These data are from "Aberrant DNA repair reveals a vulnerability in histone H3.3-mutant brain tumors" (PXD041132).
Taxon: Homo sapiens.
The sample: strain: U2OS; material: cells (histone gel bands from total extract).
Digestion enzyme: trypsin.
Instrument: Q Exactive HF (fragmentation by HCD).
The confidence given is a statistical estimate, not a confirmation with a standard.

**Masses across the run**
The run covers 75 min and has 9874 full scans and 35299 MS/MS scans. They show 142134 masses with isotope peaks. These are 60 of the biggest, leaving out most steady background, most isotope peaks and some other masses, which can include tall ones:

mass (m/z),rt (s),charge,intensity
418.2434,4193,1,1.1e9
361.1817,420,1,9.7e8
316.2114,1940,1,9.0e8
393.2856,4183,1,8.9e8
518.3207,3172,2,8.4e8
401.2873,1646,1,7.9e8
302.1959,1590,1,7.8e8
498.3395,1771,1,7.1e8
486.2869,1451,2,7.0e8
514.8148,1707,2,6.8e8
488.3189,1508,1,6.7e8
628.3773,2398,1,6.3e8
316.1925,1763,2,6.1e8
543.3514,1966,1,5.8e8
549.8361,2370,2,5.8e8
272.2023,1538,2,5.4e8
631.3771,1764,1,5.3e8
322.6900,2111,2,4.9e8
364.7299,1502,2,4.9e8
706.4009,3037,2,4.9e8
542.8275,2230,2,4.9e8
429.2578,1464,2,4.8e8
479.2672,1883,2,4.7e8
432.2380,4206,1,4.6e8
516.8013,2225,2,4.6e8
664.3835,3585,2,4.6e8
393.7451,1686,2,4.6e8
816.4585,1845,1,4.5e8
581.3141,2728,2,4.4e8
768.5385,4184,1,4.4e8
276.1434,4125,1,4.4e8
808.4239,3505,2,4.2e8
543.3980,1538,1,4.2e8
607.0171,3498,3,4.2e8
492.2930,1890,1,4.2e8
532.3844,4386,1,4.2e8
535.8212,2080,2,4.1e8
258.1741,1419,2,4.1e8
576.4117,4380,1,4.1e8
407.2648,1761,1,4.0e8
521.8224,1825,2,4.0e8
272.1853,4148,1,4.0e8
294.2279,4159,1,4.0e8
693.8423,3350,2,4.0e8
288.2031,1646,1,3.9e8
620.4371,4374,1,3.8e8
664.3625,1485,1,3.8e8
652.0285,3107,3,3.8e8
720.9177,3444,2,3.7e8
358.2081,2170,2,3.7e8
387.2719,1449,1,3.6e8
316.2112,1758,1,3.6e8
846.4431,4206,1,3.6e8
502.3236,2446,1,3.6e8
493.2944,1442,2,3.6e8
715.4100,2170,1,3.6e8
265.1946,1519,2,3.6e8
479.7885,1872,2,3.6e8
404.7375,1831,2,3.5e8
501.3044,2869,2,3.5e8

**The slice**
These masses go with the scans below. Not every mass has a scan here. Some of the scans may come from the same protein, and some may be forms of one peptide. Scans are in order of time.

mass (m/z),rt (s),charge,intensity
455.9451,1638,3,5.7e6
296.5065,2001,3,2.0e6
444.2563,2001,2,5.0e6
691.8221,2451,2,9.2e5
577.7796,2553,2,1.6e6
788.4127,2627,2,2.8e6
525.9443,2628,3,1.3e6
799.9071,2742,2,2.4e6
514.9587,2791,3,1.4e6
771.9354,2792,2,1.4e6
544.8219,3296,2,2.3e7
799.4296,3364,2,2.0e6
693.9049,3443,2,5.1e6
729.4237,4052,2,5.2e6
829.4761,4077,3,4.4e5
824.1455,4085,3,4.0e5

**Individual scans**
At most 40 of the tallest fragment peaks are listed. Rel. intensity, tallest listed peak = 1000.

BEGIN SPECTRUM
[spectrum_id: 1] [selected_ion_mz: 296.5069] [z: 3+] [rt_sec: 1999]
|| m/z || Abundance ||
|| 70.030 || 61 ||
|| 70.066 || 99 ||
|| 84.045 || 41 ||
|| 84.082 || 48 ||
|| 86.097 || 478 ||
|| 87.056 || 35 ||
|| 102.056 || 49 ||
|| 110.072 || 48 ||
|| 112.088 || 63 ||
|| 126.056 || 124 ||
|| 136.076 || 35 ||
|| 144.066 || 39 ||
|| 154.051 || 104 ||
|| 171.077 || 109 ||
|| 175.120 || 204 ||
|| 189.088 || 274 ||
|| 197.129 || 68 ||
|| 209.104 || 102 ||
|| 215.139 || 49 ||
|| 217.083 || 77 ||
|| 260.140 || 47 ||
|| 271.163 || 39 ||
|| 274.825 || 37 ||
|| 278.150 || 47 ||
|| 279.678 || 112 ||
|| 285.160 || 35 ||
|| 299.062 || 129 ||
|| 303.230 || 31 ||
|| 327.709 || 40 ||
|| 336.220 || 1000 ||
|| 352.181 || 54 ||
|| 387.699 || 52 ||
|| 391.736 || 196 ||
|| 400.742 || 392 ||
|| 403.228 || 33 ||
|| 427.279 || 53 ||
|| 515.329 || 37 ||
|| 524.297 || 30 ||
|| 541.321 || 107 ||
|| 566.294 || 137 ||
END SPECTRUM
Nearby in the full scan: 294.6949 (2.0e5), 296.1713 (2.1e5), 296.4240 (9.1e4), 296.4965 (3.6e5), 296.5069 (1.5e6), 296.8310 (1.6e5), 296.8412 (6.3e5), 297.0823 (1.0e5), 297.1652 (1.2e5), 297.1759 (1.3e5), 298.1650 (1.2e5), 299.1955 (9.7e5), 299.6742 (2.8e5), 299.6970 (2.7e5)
Fragment ions: 175.120 (y1 +R), 279.678 (y4^2 +NLR), 336.220 (y5^2 +L), 400.742 (y6^2 +E), 217.083 (b2 +SE), 427.279 (y3-NH3), 541.321 (y4-NH3), 271.163 (y4-NH3^2), 327.709 (y5-NH3^2), 391.736 (y6-H2O^2), 189.088 (a2), 84.045 (immonium E-H2O), 86.097 (immonium L/I), 87.056 (immonium N), 102.056 (immonium E), 112.088 (immonium R-NH3)
What it could be: {"SELNLRR": "near certain"}
From: Glucose-6-phosphate isomerase (GPI, P06744)

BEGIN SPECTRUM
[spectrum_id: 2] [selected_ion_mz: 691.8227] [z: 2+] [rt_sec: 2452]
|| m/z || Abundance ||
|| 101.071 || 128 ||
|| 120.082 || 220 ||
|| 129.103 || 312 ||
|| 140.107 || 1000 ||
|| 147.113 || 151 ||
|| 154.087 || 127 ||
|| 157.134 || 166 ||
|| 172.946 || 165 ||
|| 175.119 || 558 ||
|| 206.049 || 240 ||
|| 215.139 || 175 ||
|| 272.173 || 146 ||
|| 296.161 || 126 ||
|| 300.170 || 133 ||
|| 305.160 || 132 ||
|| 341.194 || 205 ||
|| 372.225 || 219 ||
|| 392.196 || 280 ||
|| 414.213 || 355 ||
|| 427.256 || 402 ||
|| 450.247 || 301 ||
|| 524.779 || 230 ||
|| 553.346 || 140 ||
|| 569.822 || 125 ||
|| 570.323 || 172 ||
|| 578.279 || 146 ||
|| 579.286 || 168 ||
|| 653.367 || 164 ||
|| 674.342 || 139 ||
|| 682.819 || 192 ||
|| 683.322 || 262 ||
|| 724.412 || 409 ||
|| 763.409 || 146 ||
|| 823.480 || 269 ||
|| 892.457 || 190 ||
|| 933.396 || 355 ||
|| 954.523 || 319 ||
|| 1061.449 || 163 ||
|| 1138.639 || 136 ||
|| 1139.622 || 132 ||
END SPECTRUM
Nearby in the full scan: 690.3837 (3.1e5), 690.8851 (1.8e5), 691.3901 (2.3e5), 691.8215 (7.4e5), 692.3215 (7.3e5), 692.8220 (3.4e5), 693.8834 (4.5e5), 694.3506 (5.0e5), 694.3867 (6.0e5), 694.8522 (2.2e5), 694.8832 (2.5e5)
Fragment ions: no assignments
What it could be: no confident match

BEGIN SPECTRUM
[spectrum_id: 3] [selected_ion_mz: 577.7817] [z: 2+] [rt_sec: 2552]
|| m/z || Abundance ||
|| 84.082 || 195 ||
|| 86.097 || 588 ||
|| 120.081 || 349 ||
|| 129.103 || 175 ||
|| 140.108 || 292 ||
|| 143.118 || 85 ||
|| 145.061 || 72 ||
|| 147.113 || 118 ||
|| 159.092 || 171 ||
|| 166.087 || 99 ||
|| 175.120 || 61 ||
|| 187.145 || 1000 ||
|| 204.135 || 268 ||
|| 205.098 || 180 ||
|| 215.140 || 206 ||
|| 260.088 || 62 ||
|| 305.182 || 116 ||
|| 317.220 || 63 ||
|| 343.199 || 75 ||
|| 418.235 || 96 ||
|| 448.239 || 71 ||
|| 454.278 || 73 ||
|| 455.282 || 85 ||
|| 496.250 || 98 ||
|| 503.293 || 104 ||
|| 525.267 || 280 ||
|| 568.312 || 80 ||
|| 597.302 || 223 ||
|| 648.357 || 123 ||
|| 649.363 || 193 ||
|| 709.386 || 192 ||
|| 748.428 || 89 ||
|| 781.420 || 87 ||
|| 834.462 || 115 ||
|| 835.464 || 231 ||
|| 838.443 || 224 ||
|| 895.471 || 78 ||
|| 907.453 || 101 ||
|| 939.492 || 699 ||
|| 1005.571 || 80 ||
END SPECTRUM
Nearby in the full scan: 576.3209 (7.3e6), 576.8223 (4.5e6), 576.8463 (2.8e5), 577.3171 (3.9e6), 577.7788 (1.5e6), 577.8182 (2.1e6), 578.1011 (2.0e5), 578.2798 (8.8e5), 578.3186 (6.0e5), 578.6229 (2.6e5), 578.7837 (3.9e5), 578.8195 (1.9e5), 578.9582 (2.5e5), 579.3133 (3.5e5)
Fragment ions: 147.113 (y1 +K), 204.135 (y2 +G), 305.182 (y3 +T), 525.267 (y5 +GY), 709.386 (y6 +K[Propionyl]), 895.471 (y7 +W), 448.239 (y7^2), 145.061 (b2 +SG), 260.088 (b3 +D), 129.103 (y1-H2O), 84.082 (immonium K-NH3), 159.092 (immonium W)
What it could be: {"SGDWK[Propionyl]GYTGK": "very likely"}
From: Glucose-6-phosphate isomerase (GPI, P06744)

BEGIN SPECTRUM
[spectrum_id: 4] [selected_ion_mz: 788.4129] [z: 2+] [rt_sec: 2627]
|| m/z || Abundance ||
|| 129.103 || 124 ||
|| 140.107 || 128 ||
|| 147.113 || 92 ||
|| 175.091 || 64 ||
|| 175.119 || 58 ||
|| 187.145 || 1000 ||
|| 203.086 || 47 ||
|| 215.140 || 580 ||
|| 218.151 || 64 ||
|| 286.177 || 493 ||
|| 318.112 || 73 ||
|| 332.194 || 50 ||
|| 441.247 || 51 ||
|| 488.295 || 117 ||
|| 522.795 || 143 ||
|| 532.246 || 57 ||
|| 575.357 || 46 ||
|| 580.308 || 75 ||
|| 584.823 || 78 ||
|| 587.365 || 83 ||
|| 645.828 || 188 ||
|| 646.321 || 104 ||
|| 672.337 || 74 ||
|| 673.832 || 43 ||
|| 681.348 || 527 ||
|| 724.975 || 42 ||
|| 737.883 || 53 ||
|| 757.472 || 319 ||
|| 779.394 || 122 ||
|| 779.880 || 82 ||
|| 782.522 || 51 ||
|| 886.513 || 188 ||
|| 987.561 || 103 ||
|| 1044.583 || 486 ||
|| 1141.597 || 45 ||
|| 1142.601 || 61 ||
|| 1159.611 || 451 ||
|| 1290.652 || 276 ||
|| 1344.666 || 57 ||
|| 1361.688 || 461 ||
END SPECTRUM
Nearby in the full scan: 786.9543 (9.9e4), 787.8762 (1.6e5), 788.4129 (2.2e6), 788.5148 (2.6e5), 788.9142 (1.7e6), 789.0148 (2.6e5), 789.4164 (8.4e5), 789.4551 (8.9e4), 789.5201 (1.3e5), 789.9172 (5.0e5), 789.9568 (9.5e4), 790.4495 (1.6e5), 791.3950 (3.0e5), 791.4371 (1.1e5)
Fragment ions: 147.113 (y1 +K), 332.194 (y3 +GQ), 488.295 (y4 +R), 587.365 (y5 +V), 757.472 (y7 +GL), 886.513 (y8 +E), 987.561 (y9 +T), 1044.583 (y10 +G), 522.795 (y10^2), 1159.611 (y11 +D), 580.308 (y11^2), 1290.652 (y12 +M), 645.828 (y12^2), 1361.688 (y13 +A), 681.348 (y13^2), 737.883 (y14^2 +I), 215.140 (b2 +TI), 286.177 (b3 +A), 532.246 (b5 +MD), 129.103 (y1-H2O), 1141.597 (y11-H2O), 1344.666 (y13-NH3), 672.337 (y13-H2O^2), 187.145 (a2), 175.091 (int(AM-CO)), 203.086 (int(AM)), 318.112 (int(AMD)), 1142.601 (y11-H2O 13C)
What it could be: {"TIAMDGTEGLVRGQK": "near certain"}
From: ATP synthase F(1) complex subunit beta, mitochondrial (ATP5F1B, P06576)

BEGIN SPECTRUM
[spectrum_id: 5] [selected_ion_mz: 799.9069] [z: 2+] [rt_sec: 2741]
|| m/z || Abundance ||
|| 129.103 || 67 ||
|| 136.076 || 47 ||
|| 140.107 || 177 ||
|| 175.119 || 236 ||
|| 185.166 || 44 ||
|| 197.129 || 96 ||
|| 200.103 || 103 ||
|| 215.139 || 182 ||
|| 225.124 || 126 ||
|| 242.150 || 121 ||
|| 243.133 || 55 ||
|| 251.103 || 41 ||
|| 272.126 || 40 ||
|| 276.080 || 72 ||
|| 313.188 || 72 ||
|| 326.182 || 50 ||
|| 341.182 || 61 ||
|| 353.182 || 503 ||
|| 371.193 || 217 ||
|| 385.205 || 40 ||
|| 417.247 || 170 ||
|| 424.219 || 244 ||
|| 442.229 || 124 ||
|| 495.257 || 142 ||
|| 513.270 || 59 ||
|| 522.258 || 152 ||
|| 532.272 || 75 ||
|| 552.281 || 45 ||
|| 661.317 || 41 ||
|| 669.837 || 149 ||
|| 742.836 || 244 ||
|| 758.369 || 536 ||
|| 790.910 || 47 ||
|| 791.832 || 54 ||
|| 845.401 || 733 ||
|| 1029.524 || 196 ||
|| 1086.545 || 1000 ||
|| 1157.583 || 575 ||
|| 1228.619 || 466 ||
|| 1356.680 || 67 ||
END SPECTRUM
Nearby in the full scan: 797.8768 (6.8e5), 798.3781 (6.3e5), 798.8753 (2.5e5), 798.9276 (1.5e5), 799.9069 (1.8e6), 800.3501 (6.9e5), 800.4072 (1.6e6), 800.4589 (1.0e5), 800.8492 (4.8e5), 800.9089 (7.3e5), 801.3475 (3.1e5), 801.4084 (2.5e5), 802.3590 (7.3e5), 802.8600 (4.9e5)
Fragment ions: 175.119 (y1 +R), 417.247 (y3 +LE), 532.272 (y4 +D), 661.317 (y5 +E), 758.369 (y6 +P), 845.401 (y7 +S), 1029.524 (y8 +K[Propionyl]), 1086.545 (y9 +G), 1157.583 (y10 +A), 1228.619 (y11 +A), 1356.680 (y12 +Q), 243.133 (b2 +EL), 371.193 (b3 +Q), 442.229 (b4 +A), 513.270 (b5 +A), 669.837 (y12-H2O^2), 225.124 (b2-H2O), 353.182 (b3-H2O), 424.219 (b4-H2O), 495.257 (b5-H2O), 552.281 (b6-H2O), 215.139 (a2), 200.103 (int(QA)), 242.150 (int(LQ)), 313.188 (int(LQA))
What it could be: {"ELQAAGK[Propionyl]SPEDLER": "very likely"}
From: Glucose-6-phosphate isomerase (GPI, P06744)

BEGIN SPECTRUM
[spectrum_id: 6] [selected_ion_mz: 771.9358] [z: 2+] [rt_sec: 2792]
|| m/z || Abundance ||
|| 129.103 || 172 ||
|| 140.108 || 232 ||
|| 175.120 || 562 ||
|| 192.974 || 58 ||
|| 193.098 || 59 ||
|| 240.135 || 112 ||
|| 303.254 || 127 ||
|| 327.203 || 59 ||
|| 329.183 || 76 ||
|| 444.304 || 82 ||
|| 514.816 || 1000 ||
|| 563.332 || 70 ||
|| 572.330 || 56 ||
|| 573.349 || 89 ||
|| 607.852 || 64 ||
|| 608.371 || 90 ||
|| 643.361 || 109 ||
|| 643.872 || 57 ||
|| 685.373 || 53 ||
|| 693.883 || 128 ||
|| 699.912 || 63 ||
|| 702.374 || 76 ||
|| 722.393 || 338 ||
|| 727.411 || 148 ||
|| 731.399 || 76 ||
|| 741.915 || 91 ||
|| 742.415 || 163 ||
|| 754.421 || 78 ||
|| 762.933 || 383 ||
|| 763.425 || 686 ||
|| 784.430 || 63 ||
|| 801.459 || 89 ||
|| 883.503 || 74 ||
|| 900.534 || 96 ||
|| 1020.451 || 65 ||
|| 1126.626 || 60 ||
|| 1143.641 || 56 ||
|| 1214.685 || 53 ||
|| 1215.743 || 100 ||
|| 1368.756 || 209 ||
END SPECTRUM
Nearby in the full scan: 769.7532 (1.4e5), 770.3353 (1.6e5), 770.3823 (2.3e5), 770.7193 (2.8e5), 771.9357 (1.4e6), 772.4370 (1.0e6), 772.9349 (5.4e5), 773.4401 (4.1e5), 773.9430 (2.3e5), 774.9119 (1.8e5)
Fragment ions: 175.120 (y1 +R), 444.304 (y3 +IR), 573.349 (y4 +E), 801.459 (y6 +VE), 900.534 (y7 +V), 514.816 (y8^2 +K), 1143.641 (y9 +D), 572.330 (y9^2), 1214.685 (y10 +A), 607.852 (y10^2), 643.361 (y11^2 +A), 699.912 (y12^2 +L), 329.183 (b4), 742.415 (b8), 1368.756 (b13), 685.373 (y5-NH3), 784.430 (y6-NH3), 883.503 (y7-NH3), 1126.626 (y9-NH3), 563.332 (y9-H2O^2), 240.135 (b3-H2O), 762.933 (p-H2O^2), 763.425 (p-NH3^2)
What it could be: {"GSLAADKVVEEIRR": "near certain"}
From: Peroxisomal multifunctional enzyme type 2 (HSD17B4, P51659)

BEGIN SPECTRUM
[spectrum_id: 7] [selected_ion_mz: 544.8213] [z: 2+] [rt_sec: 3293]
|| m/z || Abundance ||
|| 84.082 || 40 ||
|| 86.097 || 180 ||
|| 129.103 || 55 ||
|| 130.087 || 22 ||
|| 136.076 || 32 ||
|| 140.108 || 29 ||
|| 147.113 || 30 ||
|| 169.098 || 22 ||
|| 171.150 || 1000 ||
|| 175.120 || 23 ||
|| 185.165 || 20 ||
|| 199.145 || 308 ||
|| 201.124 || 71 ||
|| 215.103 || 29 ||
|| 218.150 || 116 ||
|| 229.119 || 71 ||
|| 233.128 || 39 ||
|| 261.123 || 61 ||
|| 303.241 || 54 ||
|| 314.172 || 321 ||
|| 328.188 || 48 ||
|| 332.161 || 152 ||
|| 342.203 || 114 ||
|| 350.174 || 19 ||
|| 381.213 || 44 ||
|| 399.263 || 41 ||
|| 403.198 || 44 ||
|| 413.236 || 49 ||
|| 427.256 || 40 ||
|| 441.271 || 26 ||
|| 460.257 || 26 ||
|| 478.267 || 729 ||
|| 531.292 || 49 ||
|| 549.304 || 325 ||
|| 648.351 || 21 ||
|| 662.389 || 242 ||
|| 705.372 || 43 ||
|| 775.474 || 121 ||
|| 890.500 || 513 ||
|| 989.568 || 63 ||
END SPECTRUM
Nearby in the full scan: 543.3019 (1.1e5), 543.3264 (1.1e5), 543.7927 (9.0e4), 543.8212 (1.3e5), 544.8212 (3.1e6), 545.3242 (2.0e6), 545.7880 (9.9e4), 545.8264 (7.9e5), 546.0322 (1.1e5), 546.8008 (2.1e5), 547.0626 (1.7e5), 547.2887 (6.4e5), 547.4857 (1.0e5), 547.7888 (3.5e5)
Fragment ions: 147.113 (y1 +K), 218.150 (y2 +A), 381.213 (y3 +Y), 478.267 (y4 +P), 549.304 (y5 +A), 662.389 (y6 +L), 775.474 (y7 +L), 890.500 (y8 +D), 989.568 (y9 +V), 199.145 (b2 +VV), 314.172 (b3 +D), 427.256 (b4 +L), 129.103 (y1-H2O), 130.087 (y1-NH3), 201.124 (y2-NH3), 460.257 (y4-H2O), 171.150 (a2), 399.263 (a4), 169.098 (int(AP)), 215.103 (int(VD)), 229.119 (int(DL)), 233.128 (int(PY-CO)), 261.123 (int(PY)), 328.188 (int(VDL)), 332.161 (int(APY)), 342.203 (int(DLL)), 403.198 (int(APYA)), 441.271 (int(VDLL)), 84.082 (immonium K-NH3), 86.097 (immonium L/I), 136.076 (immonium Y)
What it could be: {"VVDLLAPYAK": "near certain"}
From: ATP synthase F(1) complex subunit beta, mitochondrial (ATP5F1B, P06576)

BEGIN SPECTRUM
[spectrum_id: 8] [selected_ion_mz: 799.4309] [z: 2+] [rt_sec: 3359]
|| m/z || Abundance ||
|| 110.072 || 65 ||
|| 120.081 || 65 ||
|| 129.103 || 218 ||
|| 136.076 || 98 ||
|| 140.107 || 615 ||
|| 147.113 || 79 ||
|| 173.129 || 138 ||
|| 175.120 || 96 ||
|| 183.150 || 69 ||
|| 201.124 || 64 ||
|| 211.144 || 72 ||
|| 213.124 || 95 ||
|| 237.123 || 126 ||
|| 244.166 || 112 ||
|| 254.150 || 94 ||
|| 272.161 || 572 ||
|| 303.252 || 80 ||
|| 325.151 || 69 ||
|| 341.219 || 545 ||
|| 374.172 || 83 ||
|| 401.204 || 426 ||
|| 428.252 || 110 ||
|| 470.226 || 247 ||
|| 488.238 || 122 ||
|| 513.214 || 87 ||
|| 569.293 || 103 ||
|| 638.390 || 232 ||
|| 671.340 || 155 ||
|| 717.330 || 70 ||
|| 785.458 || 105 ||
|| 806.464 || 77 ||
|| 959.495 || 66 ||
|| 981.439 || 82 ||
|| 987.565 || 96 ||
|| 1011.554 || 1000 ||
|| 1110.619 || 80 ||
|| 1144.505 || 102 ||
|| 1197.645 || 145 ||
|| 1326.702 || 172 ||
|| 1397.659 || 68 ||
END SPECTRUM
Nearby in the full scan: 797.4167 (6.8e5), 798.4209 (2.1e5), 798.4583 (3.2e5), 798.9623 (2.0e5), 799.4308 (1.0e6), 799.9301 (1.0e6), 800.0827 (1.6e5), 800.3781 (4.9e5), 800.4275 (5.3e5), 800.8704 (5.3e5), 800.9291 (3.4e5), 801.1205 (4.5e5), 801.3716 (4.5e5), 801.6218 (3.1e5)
Fragment ions: 147.113 (y1 +K), 244.166 (y2 +P), 341.219 (y3 +P), 428.252 (y4 +S), 638.390 (y6 +PL), 785.458 (y7 +F), 1011.554 (y9 +PE), 1110.619 (y10 +V), 1197.645 (y11 +S), 1326.702 (y12 +E), 272.161 (b2 +SK[Propionyl]), 401.204 (b3 +E), 488.238 (b4 +S), 129.103 (y1-H2O), 254.150 (b2-H2O), 470.226 (b4-H2O), 569.293 (b5-H2O), 173.129 (int(LS-CO)), 183.150 (int(PL-CO)), 201.124 (int(LS)), 211.144 (int(PL)), 374.172 (int(PEF)), 671.340 (int(PEFPLS)), 120.081 (immonium F)
What it could be: {"SK[Propionyl]ESVPEFPLSPPK": "very likely"}
From: Stathmin (STMN1, P16949)

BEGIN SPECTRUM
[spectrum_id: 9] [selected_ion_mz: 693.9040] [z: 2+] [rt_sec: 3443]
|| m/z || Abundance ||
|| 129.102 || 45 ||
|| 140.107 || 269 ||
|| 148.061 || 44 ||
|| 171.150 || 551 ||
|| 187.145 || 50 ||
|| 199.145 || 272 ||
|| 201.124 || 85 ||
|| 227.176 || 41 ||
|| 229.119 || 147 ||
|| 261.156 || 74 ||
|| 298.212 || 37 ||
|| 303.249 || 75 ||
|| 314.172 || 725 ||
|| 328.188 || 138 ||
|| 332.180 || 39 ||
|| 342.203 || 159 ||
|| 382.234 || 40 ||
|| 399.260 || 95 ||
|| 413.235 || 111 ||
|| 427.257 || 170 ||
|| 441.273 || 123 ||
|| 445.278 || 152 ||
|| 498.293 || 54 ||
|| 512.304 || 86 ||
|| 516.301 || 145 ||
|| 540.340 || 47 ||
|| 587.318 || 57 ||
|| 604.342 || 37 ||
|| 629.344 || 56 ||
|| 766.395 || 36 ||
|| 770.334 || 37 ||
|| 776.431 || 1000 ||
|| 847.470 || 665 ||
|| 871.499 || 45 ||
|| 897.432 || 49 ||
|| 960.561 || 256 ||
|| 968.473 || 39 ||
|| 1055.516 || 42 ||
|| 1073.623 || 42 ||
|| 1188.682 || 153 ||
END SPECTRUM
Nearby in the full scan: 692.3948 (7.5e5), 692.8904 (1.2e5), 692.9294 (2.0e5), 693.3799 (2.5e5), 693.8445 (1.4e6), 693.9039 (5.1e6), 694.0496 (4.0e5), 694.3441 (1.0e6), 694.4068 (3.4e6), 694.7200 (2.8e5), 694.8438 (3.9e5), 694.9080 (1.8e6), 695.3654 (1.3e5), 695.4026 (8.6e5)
Relative to scan 7, the neutral mass is about 298.17 Da heavier. Recurring here: scan 7's b2, b3 and b4. Moved by the same mass: that scan's y1 to 445.278 (y4 here), y4 to 776.431 (y7 here), y5 to 847.470 (y8 here), y6 to 960.561 (y9 here).
Fragment ions: 261.156 (y3 +GGK), 445.278 (y4 +K[Propionyl]), 776.431 (y7 +PYA), 847.470 (y8 +A), 960.561 (y9 +L), 199.145 (b2 +VV), 314.172 (b3 +D), 427.257 (b4 +L), 540.340 (b5 +L), 871.499 (b8 +APY), 129.102 (y1-H2O), 171.150 (a2), 399.260 (a4), 201.124 (int(DL-CO)), 227.176 (int(LL)), 229.119 (int(DL)), 298.212 (int(LLA)), 328.188 (int(VDL)), 342.203 (int(DLL)), 441.273 (int(VDLL))
What it could be: {"VVDLLAPYAK[Propionyl]GGK": "very likely"}
From: ATP synthase F(1) complex subunit beta, mitochondrial (ATP5F1B, P06576)

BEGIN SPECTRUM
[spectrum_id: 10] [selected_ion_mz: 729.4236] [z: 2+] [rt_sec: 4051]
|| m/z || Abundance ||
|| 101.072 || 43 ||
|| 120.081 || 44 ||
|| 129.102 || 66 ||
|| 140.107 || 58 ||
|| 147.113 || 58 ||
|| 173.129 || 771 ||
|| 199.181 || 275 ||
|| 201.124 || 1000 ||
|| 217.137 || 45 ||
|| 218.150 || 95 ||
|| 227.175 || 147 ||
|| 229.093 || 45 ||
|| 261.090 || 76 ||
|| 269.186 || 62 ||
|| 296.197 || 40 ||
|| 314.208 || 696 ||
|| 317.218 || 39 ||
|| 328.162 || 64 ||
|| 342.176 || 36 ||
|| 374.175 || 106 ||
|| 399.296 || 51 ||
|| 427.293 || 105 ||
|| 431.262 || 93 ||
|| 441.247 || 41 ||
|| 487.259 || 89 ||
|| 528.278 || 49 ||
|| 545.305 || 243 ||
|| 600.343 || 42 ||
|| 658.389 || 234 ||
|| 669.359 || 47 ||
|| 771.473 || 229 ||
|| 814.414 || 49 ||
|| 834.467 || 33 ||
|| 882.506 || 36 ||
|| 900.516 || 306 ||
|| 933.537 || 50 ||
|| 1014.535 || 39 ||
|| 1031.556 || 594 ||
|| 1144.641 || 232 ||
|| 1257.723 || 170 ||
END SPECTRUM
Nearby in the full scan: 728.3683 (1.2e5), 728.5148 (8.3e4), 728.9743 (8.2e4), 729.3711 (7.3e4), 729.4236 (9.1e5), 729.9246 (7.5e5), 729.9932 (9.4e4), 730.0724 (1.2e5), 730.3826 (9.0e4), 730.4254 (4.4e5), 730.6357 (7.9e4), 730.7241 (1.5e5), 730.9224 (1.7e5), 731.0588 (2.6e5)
Fragment ions: 147.113 (y1 +K), 218.150 (y2 +A), 317.218 (y3 +V), 431.262 (y4 +N), 545.305 (y5 +N), 658.389 (y6 +I), 771.473 (y7 +L), 900.516 (y8 +E), 1031.556 (y9 +M), 1144.641 (y10 +I), 1257.723 (y11 +L), 201.124 (b2 +TV), 314.208 (b3 +L), 427.293 (b4 +I), 129.102 (y1-H2O), 528.278 (y5-NH3), 882.506 (y8-H2O), 1014.535 (y9-NH3), 296.197 (b3-H2O), 669.359 (b6-H2O), 173.129 (a2), 399.296 (a4), 199.181 (int(LI-CO)), 227.175 (int(LI)), 229.093 (int(NN)), 261.090 (int(ME)), 328.162 (int(NNV)), 342.176 (int(INN)), 374.175 (int(IME)), 441.247 (int(INNV)), 487.259 (int(LIME))
What it could be: {"TVLIMELINNVAK": "near certain"}
From: ATP synthase F(1) complex subunit beta, mitochondrial (ATP5F1B, P06576)

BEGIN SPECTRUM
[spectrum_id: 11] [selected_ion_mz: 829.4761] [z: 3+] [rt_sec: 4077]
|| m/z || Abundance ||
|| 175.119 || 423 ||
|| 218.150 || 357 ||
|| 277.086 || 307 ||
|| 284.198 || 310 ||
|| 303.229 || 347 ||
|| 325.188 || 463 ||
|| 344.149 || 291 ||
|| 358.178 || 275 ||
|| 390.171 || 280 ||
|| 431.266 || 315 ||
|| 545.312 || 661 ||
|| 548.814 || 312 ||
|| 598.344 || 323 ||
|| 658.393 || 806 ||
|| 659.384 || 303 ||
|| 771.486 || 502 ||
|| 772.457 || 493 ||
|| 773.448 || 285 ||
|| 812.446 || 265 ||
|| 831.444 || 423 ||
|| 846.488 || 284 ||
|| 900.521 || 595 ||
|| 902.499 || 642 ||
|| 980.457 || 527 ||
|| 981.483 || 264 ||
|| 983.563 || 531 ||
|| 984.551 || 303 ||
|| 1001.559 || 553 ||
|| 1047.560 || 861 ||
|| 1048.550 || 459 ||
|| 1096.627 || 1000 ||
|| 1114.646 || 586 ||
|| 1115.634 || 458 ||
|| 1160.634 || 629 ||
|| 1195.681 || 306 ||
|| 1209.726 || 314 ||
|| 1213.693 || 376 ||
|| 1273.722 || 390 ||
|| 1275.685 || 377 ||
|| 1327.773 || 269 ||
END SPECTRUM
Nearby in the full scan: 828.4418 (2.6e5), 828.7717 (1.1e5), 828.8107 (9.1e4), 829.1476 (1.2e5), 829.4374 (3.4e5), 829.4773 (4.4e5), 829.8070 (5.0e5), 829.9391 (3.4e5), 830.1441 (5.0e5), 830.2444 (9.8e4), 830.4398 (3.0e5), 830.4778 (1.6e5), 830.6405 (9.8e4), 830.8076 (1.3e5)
Fragment ions: 218.150 (y2 +AK), 658.393 (y6), 771.486 (y7 +L), 900.521 (y8 +E), 1047.560 (y9 +M[Oxidation]), 1160.634 (y10 +I), 1273.722 (y11 +L), 284.198 (b3 +IGL), 431.266 (b4 +F), 545.312 (b6 +GG), 1114.646 (b12), 1213.693 (b13 +V), 983.563 (y9-CH4SO), 1209.726 (y11-CH4SO), 598.344 (b7-H2O), 1096.627 (b12-H2O), 548.814 (b12-H2O^2), 1195.681 (b13-H2O), 277.086 (int(M[Oxidation]E)), 390.171 (int(IM[Oxidation]E))
What it could be: {"IGLFGGAGVGK[Propionyl]TVLIM[Oxidation]ELINNVAK": "toss-up"}
From: ATP synthase F(1) complex subunit beta, mitochondrial (ATP5F1B, P06576), if the peptide is right

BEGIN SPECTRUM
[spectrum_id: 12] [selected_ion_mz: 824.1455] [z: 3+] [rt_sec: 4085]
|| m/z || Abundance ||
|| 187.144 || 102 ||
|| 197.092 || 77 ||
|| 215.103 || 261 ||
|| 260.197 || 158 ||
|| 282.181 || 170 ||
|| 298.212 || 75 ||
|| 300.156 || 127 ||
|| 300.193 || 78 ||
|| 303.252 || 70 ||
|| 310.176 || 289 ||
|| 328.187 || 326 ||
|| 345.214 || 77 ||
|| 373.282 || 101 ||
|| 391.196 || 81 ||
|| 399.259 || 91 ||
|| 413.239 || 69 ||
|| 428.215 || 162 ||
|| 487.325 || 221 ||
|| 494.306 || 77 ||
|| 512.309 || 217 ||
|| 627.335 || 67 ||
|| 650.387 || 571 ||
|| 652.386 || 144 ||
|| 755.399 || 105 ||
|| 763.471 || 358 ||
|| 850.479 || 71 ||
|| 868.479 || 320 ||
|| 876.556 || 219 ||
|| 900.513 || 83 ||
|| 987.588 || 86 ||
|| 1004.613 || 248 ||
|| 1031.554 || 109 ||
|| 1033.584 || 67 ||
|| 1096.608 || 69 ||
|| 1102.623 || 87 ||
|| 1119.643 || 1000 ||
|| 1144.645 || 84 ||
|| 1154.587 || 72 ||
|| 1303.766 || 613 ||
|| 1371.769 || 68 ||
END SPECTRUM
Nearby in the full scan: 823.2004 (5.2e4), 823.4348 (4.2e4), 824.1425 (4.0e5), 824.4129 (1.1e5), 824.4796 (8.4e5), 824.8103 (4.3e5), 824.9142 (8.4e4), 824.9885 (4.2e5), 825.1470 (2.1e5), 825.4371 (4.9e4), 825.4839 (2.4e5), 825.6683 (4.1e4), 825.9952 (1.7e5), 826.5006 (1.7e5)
Fragment ions: 900.513 (y8), 1031.554 (y9 +M), 1144.645 (y10 +I), 850.479 (b17^2), 300.193 (y3-NH3), 1096.608 (b12-H2O)
What it could be: {"IGLFGGAGVGK[Propionyl]TVLIMELINNVAK": "long shot"}
From: ATP synthase F(1) complex subunit beta, mitochondrial (ATP5F1B, P06576), if the peptide is right

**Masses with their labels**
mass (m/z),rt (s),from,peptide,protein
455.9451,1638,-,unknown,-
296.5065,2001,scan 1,SELNLRR,GPI
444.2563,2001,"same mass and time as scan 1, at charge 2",SELNLRR,GPI
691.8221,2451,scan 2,unknown,-
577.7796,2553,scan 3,SGDWK[Propionyl]GYTGK,GPI
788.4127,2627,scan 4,TIAMDGTEGLVRGQK,ATP5F1B
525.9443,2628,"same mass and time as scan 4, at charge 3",TIAMDGTEGLVRGQK,ATP5F1B
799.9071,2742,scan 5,ELQAAGK[Propionyl]SPEDLER,GPI
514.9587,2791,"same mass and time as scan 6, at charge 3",GSLAADKVVEEIRR,HSD17B4
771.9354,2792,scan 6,GSLAADKVVEEIRR,HSD17B4
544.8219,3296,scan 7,VVDLLAPYAK,ATP5F1B
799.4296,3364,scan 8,SK[Propionyl]ESVPEFPLSPPK,STMN1
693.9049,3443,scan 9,VVDLLAPYAK[Propionyl]GGK,ATP5F1B
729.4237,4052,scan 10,TVLIMELINNVAK,ATP5F1B
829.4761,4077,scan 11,IGLFGGAGVGK[Propionyl]TVLIM[Oxidation]ELINNVAK (only a guess),"ATP5F1B, if the peptide is right"
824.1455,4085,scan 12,IGLFGGAGVGK[Propionyl]TVLIMELINNVAK (only a guess),"ATP5F1B, if the peptide is right"

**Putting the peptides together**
- Scans 1, 3 and 5: 3 peptides of Glucose-6-phosphate isomerase (GPI, P06744). These scans cover residues 22-28, 138-147 and 448-461 of its 558 residues.
- Scans 4, 7, 9 and 10: 4 peptides of ATP synthase F(1) complex subunit beta, mitochondrial (ATP5F1B, P06576). These scans cover residues 110-124, 189-201 and 213-225 of its 529 residues. Scans 11 and 12 may belong here too.